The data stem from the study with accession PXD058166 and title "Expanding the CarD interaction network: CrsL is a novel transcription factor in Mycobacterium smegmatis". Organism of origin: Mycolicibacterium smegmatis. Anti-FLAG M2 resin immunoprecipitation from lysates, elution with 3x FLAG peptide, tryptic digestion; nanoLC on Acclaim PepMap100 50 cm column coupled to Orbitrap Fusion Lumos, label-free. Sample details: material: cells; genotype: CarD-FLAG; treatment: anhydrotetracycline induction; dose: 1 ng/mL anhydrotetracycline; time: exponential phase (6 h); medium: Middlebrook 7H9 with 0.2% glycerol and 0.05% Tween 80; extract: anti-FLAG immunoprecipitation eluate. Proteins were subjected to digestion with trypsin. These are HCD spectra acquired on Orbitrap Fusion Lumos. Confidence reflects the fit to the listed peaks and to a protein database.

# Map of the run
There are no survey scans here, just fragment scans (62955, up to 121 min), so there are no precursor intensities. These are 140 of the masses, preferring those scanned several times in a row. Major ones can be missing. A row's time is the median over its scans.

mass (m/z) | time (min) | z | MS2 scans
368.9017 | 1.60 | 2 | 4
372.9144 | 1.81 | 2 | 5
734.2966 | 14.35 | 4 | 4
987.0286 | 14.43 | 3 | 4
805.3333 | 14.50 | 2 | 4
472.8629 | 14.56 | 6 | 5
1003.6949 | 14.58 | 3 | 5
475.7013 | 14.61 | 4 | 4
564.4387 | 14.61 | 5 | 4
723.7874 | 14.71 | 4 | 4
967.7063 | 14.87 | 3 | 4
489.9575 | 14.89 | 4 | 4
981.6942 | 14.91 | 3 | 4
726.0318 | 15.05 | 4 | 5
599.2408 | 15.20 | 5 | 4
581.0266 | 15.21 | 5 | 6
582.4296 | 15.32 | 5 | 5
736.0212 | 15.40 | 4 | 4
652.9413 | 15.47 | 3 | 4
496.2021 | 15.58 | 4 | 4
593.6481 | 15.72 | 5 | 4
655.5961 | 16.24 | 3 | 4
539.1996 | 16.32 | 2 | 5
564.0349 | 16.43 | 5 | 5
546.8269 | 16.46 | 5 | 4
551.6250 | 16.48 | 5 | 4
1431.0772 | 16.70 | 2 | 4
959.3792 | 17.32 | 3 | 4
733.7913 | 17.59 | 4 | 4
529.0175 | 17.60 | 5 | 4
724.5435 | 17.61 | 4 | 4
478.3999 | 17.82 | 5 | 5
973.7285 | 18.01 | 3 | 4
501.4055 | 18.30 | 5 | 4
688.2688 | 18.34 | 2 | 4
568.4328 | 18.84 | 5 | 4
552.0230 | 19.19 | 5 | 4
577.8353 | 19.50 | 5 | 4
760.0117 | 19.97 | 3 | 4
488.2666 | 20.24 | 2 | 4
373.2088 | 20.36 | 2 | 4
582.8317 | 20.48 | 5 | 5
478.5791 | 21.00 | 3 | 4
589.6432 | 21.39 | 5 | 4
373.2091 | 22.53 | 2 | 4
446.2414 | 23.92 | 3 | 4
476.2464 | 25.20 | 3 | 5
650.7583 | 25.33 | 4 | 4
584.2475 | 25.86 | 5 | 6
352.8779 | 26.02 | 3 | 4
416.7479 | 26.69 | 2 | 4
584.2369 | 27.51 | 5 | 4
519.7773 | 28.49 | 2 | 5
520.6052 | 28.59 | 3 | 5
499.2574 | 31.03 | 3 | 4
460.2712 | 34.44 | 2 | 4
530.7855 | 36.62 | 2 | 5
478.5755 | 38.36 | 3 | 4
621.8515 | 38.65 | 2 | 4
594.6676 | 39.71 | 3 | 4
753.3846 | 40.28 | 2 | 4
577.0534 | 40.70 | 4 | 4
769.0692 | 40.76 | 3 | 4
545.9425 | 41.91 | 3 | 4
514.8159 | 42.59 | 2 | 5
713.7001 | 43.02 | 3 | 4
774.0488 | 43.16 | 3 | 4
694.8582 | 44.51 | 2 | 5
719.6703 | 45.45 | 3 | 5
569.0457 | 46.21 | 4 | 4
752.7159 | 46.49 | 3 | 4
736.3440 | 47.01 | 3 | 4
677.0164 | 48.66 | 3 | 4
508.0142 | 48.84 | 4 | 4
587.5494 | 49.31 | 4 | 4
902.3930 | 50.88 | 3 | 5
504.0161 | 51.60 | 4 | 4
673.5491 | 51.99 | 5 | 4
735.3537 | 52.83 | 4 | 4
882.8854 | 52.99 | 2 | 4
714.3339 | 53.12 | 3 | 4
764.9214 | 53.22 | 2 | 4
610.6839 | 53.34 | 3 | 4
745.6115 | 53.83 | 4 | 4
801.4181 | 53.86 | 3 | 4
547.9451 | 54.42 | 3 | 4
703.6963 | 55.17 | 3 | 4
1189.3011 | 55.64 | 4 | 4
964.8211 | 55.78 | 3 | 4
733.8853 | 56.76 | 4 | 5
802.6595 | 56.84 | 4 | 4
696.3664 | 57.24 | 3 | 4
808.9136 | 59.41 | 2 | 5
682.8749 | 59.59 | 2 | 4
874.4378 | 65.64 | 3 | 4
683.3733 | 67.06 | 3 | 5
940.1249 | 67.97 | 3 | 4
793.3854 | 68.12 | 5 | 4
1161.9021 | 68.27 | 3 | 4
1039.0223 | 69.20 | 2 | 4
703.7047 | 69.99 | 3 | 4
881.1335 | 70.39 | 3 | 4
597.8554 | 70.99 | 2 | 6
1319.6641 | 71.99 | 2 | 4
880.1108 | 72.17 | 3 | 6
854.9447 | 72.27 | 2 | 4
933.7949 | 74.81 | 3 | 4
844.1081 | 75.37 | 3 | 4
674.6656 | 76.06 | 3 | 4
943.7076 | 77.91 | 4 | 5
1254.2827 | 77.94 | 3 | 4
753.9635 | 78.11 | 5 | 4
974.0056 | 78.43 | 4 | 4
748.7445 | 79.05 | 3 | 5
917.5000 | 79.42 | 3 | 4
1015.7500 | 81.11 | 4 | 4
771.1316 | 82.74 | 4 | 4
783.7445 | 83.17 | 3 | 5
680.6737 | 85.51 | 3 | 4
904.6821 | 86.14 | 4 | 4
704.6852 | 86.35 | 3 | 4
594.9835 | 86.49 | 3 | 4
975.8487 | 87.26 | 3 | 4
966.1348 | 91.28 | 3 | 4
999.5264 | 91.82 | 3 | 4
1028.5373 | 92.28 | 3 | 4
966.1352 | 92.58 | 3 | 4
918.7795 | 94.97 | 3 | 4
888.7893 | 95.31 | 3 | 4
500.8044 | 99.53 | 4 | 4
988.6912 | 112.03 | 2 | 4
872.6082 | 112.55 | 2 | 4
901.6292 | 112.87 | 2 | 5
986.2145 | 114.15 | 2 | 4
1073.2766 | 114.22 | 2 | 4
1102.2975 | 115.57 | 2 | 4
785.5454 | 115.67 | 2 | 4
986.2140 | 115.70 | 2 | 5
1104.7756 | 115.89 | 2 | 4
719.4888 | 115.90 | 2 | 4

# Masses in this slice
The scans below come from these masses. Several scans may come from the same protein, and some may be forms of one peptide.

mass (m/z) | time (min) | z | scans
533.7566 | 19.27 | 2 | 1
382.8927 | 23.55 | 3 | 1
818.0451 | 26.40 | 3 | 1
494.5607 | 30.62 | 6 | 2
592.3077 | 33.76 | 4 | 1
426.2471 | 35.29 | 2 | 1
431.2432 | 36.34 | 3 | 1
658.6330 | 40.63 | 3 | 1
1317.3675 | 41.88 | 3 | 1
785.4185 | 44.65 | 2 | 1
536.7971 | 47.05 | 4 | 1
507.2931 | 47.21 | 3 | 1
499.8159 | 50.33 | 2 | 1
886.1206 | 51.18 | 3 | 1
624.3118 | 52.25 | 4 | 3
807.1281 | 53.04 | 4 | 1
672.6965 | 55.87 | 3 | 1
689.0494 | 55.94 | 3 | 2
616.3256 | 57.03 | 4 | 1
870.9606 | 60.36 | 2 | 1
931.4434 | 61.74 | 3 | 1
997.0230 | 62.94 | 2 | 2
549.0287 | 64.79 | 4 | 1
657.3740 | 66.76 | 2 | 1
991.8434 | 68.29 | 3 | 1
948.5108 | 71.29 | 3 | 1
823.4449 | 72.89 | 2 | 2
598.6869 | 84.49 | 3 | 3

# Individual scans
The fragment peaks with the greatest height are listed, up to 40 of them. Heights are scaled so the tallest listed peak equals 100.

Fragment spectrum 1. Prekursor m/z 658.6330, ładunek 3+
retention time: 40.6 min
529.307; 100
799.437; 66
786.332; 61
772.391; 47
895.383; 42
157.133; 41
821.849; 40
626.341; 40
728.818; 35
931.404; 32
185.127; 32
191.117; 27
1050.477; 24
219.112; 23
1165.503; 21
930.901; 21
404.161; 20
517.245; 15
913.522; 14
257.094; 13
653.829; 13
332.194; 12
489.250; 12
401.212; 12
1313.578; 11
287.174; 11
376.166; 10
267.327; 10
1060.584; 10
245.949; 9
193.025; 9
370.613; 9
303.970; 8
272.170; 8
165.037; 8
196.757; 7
Assignment: IAFADGSFDYDGADPERK
Conf.: high
Source protein: cytochrome-c oxidase (ctaC, I7GD63)
Identified fragments:
a2 157.133
b2 185.127
int(AF-28) 191.117
int(AF) 219.112
b3 332.194
y4 529.307
y13^2 728.818
y7 772.391
y14^2 786.332
y15^2 821.849
y16^2 895.383
y17^2 930.901
y17^2+i 931.404
y9 1050.477
y10 1165.503

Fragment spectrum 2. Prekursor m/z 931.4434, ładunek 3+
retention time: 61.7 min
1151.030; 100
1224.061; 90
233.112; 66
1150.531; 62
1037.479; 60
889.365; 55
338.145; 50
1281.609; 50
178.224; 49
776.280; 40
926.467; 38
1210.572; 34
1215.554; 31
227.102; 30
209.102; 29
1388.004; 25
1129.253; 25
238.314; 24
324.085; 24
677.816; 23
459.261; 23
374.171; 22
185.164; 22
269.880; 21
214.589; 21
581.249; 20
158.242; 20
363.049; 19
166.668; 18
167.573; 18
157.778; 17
Assignment: AHEMC[Carbamidomethyl]FIANSVNFPVRAEPEFIVD
Conf.: fairly high
Source protein: OsmC-like protein (MSMEG_0552, A0QPX5)
Identified fragments:
b2 209.102
int(EP) 227.102
y2 233.112
b3 338.145
int(PEF) 374.171
b10^2 581.249
b6 776.280
b7 889.365
b18^2 1037.479
b20^2 1150.531
b20^2+i 1151.030
b21-17^2 1215.554
b21^2 1224.061

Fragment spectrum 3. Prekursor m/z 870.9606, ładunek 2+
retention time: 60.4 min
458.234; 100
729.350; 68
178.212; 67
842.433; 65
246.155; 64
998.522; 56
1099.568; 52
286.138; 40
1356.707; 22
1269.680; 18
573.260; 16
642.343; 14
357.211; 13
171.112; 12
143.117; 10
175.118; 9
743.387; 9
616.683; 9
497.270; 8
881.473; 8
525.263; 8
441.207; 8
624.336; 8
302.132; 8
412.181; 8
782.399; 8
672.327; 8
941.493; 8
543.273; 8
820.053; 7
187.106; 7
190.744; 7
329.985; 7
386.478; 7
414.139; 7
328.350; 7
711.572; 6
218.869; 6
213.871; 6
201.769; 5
Assignment: GLDVSGLTGVIGVDPDAR
Conf.: high
Source protein: Delta(24)-sterol reductase (MSMEG_6283, A0R5R4)
Identified fragments:
a2 143.117
b2 171.112
y1 175.118
int(VS) 187.106
y2 246.155
b3 286.138
int(DVS) 302.132
int(VSGL) 357.211
y4-17 441.207
y4 458.234
y5 573.260
b7-18 624.336
b7 642.343
y6 672.327
y7 729.350
b8 743.387
b9-18 782.399
y8 842.433
b10-18 881.473
y9 941.493
y10 998.522
y11 1099.568
y13 1269.680
y14 1356.707

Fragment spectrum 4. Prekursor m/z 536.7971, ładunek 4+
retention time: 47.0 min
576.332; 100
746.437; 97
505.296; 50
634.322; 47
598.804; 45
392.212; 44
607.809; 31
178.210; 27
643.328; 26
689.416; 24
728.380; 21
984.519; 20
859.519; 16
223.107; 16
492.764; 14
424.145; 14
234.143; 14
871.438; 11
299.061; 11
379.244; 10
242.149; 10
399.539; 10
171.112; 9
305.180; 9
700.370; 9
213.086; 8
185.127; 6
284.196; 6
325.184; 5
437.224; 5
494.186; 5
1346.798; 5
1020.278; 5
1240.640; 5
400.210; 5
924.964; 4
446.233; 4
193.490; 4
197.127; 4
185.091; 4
Assignment: KHIYTNGGIETALGLALSASK
Conf.: high
Source protein: DoxX family protein (MSMEI_0796, I7G2G0)
Identified fragments:
int(GI) 171.112
int(AL) 185.127
y2 234.143
int(ALG) 242.149
int(LGL) 284.196
y3 305.180
b3 379.244
y4 392.212
b9^2 492.764
y5 505.296
y6 576.332
b11-18^2 598.804
b11^2 607.809
b12-18^2 634.322
b12^2 643.328
y7 689.416
b14^2 728.380
y8 746.437
y9 859.519
b8 871.438
b9 984.519

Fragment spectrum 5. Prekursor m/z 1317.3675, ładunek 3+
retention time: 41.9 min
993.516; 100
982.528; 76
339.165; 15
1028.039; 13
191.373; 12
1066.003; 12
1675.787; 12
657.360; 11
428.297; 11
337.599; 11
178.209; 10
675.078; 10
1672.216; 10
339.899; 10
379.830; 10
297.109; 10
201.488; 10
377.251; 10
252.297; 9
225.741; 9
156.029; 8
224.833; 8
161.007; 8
Assignment: unidentified

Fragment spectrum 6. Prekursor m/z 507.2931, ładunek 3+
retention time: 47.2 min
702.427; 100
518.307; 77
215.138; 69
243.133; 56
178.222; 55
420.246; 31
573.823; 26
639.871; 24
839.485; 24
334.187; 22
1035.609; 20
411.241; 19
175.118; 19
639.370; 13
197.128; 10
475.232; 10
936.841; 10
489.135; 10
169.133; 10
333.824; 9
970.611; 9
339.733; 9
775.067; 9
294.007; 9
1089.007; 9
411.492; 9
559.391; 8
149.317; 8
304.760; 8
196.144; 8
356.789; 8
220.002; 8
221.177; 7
Assignment: IELEPVHPFVALR
Conf.: fairly high
Source protein: Delta(24)-sterol reductase (MSMEG_6283, A0R5R4)
Identified fragments:
int(PV-28) 169.133
y1 175.118
int(PV) 197.128
a2 215.138
b2 243.133
int(PVH) 334.187
y7^2 420.246
y9^2 518.307
y10-18^2 573.823
y11^2 639.370
y6 702.427
y7 839.485
y9 1035.609

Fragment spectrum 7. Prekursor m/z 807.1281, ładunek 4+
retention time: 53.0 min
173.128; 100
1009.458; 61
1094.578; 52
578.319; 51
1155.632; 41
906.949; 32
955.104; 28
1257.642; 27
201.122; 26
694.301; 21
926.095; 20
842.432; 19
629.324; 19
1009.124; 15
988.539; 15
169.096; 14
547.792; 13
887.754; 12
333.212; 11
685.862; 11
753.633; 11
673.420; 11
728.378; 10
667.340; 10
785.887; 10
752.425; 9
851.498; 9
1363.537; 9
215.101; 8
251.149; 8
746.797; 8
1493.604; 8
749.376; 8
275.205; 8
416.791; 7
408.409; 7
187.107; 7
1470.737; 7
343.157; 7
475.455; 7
Assignment: SLYSDAYYTRDEFDELYGGEVYNTVKK
Conf.: fairly high
Source protein: Delta(24)-sterol reductase (MSMEG_6283, A0R5R4)
Identified fragments:
a2 173.128
b2 201.122
y2 275.205
int(GGEV) 343.157
y10^2 547.792
y11^2 629.324
y12^2 685.862
y6 752.425
y7 851.498
y25^3 1009.124
y10 1094.578
y11 1257.642

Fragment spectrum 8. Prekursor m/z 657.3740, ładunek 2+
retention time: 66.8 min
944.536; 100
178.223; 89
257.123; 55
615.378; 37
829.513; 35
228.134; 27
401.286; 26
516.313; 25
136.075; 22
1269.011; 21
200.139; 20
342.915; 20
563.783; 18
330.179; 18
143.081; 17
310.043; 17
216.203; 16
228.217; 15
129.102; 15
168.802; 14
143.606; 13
Assignment: AANLDTIVDLLR
Conf.: high
Source protein: Nitrilase/cyanide hydratase and apolipoprotein N-acyltransferase (MSMEG_3347, A0QXL6)
Identified fragments:
b2 143.081
int(NL-28) 200.139
int(NL) 228.134
b3 257.123
y3 401.286
y4 516.313
y5 615.378
y7 829.513
y8 944.536

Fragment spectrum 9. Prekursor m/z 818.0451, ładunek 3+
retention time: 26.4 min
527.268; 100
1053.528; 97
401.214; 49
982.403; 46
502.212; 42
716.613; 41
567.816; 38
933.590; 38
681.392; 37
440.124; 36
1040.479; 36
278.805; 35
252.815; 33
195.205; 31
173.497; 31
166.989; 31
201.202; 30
Assignment: AEDAHTEDLSTQTPQQEGLPER
Conf.: low
Source protein: Ribonuclease E (rne, A0R152), if the peptide is right
Identified fragments:
y3 401.214
y9^2 527.268
b9 982.403
y9 1053.528

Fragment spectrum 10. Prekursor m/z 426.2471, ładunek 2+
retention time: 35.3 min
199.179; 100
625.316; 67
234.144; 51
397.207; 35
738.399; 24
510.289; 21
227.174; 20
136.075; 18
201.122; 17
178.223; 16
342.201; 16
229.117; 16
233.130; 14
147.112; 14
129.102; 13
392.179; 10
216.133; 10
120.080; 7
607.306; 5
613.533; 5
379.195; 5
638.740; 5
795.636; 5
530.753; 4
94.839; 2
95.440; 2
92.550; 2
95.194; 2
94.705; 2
Assignment: LLDLYSK
Conf.: high
Source protein: Delta(24)-sterol reductase (MSMEG_6283, A0R5R4)
Identified fragments:
y1-18 129.102
Y immonium 136.075
y1 147.112
a2 199.179
int(LD-28) 201.122
y2-18 216.133
b2 227.174
int(LD) 229.117
y2 234.144
b3 342.201
y3-18 379.195
int(DLY) 392.179
y3 397.207
y4 510.289
y5-18 607.306
y5 625.316
y6 738.399

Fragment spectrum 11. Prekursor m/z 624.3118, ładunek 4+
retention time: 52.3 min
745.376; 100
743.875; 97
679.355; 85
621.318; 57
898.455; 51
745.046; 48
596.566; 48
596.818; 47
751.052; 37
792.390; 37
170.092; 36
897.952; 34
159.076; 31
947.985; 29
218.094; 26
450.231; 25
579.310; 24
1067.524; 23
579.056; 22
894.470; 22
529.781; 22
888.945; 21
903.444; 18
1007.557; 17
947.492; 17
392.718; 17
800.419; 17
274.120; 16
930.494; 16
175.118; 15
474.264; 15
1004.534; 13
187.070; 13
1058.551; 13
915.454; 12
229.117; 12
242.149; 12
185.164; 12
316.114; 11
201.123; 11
Assignment: no reliable match

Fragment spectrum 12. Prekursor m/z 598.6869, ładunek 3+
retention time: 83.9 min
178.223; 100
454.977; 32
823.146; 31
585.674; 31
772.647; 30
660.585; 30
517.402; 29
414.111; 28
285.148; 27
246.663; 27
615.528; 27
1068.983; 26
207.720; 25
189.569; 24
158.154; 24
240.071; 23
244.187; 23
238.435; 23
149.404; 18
Assignment: unassigned

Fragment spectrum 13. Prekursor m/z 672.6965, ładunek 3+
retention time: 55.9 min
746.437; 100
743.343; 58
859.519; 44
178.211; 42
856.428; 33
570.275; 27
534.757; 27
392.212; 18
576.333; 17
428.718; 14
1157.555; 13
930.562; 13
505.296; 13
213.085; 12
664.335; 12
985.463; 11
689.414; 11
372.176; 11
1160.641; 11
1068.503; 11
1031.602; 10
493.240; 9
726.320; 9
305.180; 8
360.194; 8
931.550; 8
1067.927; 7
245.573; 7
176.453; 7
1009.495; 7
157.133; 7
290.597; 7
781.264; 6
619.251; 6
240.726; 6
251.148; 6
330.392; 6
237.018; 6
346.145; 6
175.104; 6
Relative to scan 4, this peptide measures about 128.09 Da lighter. Shared peaks include that scan's y3, y4, y5, y6, y7, y8 and y9. Moved by the same mass, divided by the ion's charge: that scan's b3 to 251.148 (b2 here), b8 to 743.343 (b7 here), b9 to 856.428 (b8 here), b9^2 to 428.718 (b8^2 here), b14^2 to 664.335 (b13^2 here).
Assignment: HIYTNGGIETALGLALSASK
Conf.: high
Source protein: DoxX family protein (MSMEI_0796, I7G2G0)
Identified fragments:
b2 251.148
y3 305.180
b7^2 372.176
y4 392.212
b8^2 428.718
b9^2 493.240
y5 505.296
b10-18^2 534.757
b11-18^2 570.275
y6 576.333
b13^2 664.335
y7 689.414
b7-17 726.320
b7 743.343
y8 746.437
b8 856.428
y9 859.519
y10 930.562
b9 985.463
y11 1031.602
b10-18 1068.503
b11 1157.555
y12 1160.641

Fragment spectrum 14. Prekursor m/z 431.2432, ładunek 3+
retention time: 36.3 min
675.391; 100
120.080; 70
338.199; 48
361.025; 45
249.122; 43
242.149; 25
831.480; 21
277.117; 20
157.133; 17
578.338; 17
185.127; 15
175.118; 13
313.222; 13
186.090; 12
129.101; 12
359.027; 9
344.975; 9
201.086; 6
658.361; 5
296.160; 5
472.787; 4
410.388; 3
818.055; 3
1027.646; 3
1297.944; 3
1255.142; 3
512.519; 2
Assignment: unknown

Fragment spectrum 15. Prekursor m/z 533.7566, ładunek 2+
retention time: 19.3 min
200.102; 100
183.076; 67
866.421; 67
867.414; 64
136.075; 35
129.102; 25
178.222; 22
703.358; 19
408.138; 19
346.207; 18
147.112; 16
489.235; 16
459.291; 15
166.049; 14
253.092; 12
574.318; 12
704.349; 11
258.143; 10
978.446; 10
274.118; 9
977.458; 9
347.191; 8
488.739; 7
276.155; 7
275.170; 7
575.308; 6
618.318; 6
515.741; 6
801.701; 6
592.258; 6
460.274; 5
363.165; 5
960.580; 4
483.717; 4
Assignment: unassigned
A peptide near this m/z would explain some peaks: AQYEDIAQK [z=2] - y1 147.112, b2 200.102, y2 275.170, y3 346.207, b3 363.165, y4 459.291, y5 574.318, y6 703.358, y7 866.421

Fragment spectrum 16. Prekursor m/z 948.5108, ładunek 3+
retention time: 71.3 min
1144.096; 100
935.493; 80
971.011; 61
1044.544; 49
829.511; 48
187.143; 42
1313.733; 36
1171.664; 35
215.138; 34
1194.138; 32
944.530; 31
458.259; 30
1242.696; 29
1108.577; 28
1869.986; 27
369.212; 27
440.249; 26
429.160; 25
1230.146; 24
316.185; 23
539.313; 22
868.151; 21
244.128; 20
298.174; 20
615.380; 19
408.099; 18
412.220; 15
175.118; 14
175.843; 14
Compared with scan 8, this peptide measures about 1529.78 Da heavier. The peaks in common include scan 8's y5, y7 and y8.
Assignment: TLTAAVAQFAPSEDKAANLDTIVDLLR
Conf.: high
Source protein: Nitrilase/cyanide hydratase and apolipoprotein N-acyltransferase (MSMEG_3347, A0QXL6)
Identified fragments:
y1 175.118
a2 187.143
b2 215.138
int(DK) 244.128
b3-18 298.174
b3 316.185
b4-18 369.212
int(PSED) 429.160
b5-18 440.249
b5 458.259
b6-18 539.313
y5 615.380
y7 829.511
y17^2 935.493
y8 944.530
y18^2 971.011
y19^2 1044.544
y20^2 1108.577
y21^2 1144.096
y10 1171.664
y11 1242.696
y12 1313.733
y17 1869.986

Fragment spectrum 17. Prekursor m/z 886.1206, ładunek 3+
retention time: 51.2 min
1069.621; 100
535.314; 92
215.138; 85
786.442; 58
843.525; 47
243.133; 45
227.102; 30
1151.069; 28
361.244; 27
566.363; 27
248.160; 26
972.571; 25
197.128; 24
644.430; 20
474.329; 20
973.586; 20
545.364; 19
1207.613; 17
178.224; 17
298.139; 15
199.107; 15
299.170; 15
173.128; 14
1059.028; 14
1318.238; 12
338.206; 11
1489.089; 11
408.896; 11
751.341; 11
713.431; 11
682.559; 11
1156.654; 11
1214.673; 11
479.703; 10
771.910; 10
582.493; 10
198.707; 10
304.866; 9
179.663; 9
Assignment: EILGQYGLHDTDTGSPEAQVALLTK
Conf.: fairly high
Source protein: Small ribosomal subunit protein uS15 (rpsO, A0QVQ3)
Identified fragments:
int(PE-28) 199.107
a2 215.138
int(PE) 227.102
b2 243.133
y2 248.160
int(PEA) 298.139
int(LGQ) 299.170
b3-18 338.206
y3 361.244
y4 474.329
y10^2 535.314
y5 545.364
y6 644.430
y8 843.525
y9 972.571
y10 1069.621
y22^2 1151.069
y11 1156.654
y23^2 1207.613

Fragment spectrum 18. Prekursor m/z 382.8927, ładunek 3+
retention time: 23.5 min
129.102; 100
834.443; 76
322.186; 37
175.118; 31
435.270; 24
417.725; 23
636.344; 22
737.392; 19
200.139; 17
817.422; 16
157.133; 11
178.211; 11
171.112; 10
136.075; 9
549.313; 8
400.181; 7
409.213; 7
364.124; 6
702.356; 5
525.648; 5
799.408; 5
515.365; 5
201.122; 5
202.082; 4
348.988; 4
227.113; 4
Assignment: LAKPTSNLFR
Conf.: high
Source protein: Delta(24)-sterol reductase (MSMEG_6283, A0R5R4)
Identified fragments:
a2 157.133
y1 175.118
int(AK) 200.139
int(SN) 202.082
y2 322.186
int(PTSN) 400.181
y7-17^2 409.213
y7^2 417.725
y3 435.270
y4 549.313
y5 636.344
y6 737.392
y7-17 817.422
y7 834.443

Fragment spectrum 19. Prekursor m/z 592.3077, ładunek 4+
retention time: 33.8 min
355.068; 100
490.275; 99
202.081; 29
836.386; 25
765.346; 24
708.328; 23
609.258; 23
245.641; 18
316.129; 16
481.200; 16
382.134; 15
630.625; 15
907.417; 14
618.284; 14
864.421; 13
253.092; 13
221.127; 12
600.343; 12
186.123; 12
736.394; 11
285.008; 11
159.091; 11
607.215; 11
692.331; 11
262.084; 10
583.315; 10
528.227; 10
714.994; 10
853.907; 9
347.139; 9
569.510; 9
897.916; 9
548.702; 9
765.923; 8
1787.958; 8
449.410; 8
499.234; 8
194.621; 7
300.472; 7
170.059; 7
Assignment: DHEVAGVGVTGKPVIAGSSDPAFR
Conf.: fairly high
Source protein: OsmC-like protein (MSMEG_0552, A0QPX5)
Identified fragments:
int(GK) 186.123
y4^2 245.641
b2 253.092
b3 382.134
b4 481.200
y4 490.275
b6 609.258
y6 692.331
b7 708.328
b8 765.346
b16^2 765.923
y8 836.386
b9 864.421
y9 907.417

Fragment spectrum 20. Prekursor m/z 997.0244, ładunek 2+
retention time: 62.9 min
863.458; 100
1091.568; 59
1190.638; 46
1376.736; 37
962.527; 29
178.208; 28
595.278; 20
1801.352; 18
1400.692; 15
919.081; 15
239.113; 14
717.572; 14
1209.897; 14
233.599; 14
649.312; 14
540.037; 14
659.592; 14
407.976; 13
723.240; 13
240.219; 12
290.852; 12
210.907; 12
Assignment: AINNGFSVVEVPITFTER
Conf.: fairly high
Source protein: Polyprenol monophosphomannose synthase (ppm1, A0QZ12)
Identified fragments:
y7 863.458
y8 962.527
y9 1091.568
y10 1190.638
y12 1376.736

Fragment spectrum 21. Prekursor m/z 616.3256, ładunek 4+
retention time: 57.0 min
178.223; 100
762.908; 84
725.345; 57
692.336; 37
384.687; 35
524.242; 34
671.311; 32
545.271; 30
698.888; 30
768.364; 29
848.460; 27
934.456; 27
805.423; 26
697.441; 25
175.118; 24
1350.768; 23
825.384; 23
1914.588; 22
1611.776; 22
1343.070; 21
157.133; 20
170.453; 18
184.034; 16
Assignment: IRDKDVVHTLFAEIGPFYADR
Conf.: fairly high
Source protein: Large ribosomal subunit protein bL17 (rplQ, A0QSL9)
Identified fragments:
y1 175.118
y6^2 384.687
y4 524.242
y5 671.311
b13^2 762.908
y6 768.364
y7 825.384

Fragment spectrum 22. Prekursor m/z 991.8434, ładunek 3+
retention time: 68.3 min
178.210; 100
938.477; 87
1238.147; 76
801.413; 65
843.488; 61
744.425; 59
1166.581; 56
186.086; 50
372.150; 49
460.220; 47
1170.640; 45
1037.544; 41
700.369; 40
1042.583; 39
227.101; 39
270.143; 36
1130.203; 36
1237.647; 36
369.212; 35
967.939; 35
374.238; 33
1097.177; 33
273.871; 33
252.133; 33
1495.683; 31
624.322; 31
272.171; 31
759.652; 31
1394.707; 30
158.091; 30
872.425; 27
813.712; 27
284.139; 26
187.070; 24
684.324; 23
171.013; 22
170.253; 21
Assignment: no confident match

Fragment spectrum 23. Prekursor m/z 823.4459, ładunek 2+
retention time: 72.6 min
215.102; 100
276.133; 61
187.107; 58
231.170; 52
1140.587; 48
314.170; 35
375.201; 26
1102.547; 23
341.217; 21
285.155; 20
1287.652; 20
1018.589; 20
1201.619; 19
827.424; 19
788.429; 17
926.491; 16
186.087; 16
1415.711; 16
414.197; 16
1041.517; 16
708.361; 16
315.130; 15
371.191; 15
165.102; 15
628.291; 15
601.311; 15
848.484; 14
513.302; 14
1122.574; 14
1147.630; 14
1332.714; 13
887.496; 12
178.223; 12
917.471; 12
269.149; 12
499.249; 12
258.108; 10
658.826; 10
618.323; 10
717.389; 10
Assignment: unknown

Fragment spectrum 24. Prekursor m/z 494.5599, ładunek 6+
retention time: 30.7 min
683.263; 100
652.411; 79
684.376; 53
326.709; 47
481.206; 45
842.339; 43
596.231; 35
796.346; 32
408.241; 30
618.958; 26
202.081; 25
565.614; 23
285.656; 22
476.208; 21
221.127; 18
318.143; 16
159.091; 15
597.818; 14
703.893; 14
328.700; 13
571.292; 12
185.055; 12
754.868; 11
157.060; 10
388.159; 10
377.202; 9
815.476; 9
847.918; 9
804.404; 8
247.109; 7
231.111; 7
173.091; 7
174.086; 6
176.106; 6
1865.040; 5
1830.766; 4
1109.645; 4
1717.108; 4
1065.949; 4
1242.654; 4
Assignment: SNWEAGNTFTC[Carbamidomethyl]SVLHEGLHNHH[Carbamidomethyl]TEK
Conf.: very low
Other possibilities: SNWEAGNTFTC[Carbamidomethyl]SVLHEGLHNH[Carbamidomethyl]HTEK, very low; SNWEAGNTFTC[Carbamidomethyl]SVLHEGLH[Carbamidomethyl]NHHTEK, very low; SNWEAGNTFTC[Carbamidomethyl]SVLH[Carbamidomethyl]EGLHNHHTEK, very low
Identified fragments (first sequence):
W immonium 159.091
a2 174.086
b2-17 185.055
b2 202.081
y3 377.202
b3 388.159
y14^3 565.614
y15^3 618.958
y12^2 754.868
y13^2 804.404
b8-18 842.339
y14^2 847.918

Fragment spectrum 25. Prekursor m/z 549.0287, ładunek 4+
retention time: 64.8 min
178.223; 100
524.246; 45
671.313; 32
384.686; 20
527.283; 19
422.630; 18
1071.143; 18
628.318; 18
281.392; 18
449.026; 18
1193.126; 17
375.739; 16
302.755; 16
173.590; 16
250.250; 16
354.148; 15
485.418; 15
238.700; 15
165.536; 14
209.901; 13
Compared with scan 21, this peptide measures about 269.19 Da lighter. Recurring here: that scan's y4, y5 and y6^2. Moved by the same mass, divided by the ion's charge: that scan's b13^2 to 628.318 (b11^2 here).
Assignment: DKDVVHTLFAEIGPFYADR
Conf.: low
Source protein: Large ribosomal subunit protein bL17 (rplQ, A0QSL9), if the peptide is right
Identified fragments:
y6^2 384.686
y4 524.246
b11^2 628.318
y5 671.313

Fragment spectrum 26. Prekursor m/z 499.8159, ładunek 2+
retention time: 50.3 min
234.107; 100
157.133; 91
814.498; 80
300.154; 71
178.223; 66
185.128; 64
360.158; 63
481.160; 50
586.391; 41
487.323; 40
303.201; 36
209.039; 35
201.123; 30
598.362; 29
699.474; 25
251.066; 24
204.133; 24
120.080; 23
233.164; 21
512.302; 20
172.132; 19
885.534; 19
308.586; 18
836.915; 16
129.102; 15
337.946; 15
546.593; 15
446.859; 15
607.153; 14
Assignment: LADLVALVGK
Conf.: high
Source protein: Glyceraldehyde-3-phosphate dehydrogenase (gapA, A0QWW2)
Identified fragments:
y1-18 129.102
a2 157.133
b2 185.128
y2 204.133
b3 300.154
y3 303.201
y5 487.323
b5 512.302
y6 586.391
y7 699.474
y8 814.498
y9 885.534

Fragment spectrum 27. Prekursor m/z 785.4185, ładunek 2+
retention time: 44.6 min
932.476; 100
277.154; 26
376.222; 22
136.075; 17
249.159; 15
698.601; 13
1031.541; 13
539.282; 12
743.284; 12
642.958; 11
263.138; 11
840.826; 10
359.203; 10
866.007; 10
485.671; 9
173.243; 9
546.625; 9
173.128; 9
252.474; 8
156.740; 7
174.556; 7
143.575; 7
Assignment: YLVYVPGASSTGISR
Conf.: fairly high
Source protein: Ribonuclease E (rne, A0R152)
Identified fragments:
Y immonium 136.075
a2 249.159
int(VY) 263.138
b2 277.154
b3 376.222
b4 539.282
y10 932.476
y11 1031.541

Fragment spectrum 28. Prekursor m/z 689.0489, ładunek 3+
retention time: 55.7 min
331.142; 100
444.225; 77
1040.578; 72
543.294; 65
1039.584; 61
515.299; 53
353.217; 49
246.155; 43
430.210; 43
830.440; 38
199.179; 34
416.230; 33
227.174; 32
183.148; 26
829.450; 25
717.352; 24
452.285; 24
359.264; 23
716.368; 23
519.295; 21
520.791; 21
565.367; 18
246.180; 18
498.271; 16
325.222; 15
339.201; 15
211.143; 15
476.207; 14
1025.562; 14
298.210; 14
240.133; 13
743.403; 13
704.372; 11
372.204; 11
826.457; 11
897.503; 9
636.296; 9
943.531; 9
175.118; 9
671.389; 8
Assignment: unidentified
A peptide near this m/z would explain some peaks: IIAATIENAQPILQIDNAR [z=3] - y1 175.118, b2 227.174, y2 246.155, b3 298.210, y6 716.368, y7 829.450, b9 897.503, b10 1025.562, y9 1039.584

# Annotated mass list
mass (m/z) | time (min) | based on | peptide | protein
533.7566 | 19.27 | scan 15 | no label | -
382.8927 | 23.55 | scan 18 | LAKPTSNLFR | Delta(24)-sterol reductase (A0R5R4)
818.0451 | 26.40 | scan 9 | AEDAHTEDLSTQTPQQEGLPER (uncertain) | rne, if the peptide is right
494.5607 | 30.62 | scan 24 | SNWEAGNTFTC[Carbamidomethyl]SVLHEGLHNHH[Carbamidomethyl]TEK (only a guess) | -
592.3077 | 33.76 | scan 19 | DHEVAGVGVTGKPVIAGSSDPAFR | OsmC-like protein (A0QPX5)
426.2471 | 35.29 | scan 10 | LLDLYSK | Delta(24)-sterol reductase (A0R5R4)
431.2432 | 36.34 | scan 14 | no label | -
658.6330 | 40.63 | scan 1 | IAFADGSFDYDGADPERK | ctaC
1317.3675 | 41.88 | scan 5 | no label | -
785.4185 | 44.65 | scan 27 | YLVYVPGASSTGISR | rne
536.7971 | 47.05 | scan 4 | KHIYTNGGIETALGLALSASK | DoxX family protein (I7G2G0)
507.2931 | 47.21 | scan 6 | IELEPVHPFVALR | Delta(24)-sterol reductase (A0R5R4)
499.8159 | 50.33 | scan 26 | LADLVALVGK | gapA
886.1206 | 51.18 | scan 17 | EILGQYGLHDTDTGSPEAQVALLTK | rpsO
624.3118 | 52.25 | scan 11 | no label | -
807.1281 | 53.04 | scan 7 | SLYSDAYYTRDEFDELYGGEVYNTVKK | Delta(24)-sterol reductase (A0R5R4)
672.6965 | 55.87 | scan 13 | HIYTNGGIETALGLALSASK | DoxX family protein (I7G2G0)
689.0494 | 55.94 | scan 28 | no label | -
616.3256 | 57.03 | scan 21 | IRDKDVVHTLFAEIGPFYADR | rplQ
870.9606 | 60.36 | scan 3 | GLDVSGLTGVIGVDPDAR | Delta(24)-sterol reductase (A0R5R4)
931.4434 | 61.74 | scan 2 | AHEMC[Carbamidomethyl]FIANSVNFPVRAEPEFIVD | OsmC-like protein (A0QPX5)
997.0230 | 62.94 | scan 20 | AINNGFSVVEVPITFTER | ppm1
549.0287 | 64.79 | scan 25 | DKDVVHTLFAEIGPFYADR (uncertain) | rplQ, if the peptide is right
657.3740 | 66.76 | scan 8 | AANLDTIVDLLR | Nitrilase/cyanide hydratase and apolipoprotein N-acyltransferase (A0QXL6)
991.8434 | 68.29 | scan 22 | no label | -
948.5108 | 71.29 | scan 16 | TLTAAVAQFAPSEDKAANLDTIVDLLR | Nitrilase/cyanide hydratase and apolipoprotein N-acyltransferase (A0QXL6)
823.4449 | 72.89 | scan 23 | no label | -
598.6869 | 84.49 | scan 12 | no label | -

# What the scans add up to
- Scans 2 and 19: 2 peptides of OsmC-like protein (MSMEG_0552, A0QPX5). These scans cover residues 35-58 and 141-164 of its 164 residues.
- Scans 3, 6, 7, 10 and 18: 5 peptides of Delta(24)-sterol reductase (MSMEG_6283, A0R5R4). These scans cover residues 34-43, 52-69, 169-181, 421-447 and 455-461 of its 466 residues.
- Scans 4 and 13: 2 peptides of DoxX family protein (MSMEI_0796, I7G2G0). These scans cover residues 54-74 of its 98 residues.
- Scans 8 and 16: 2 peptides of Nitrilase/cyanide hydratase and apolipoprotein N-acyltransferase (MSMEG_3347, A0QXL6). These scans cover residues 2-28 of its 265 residues.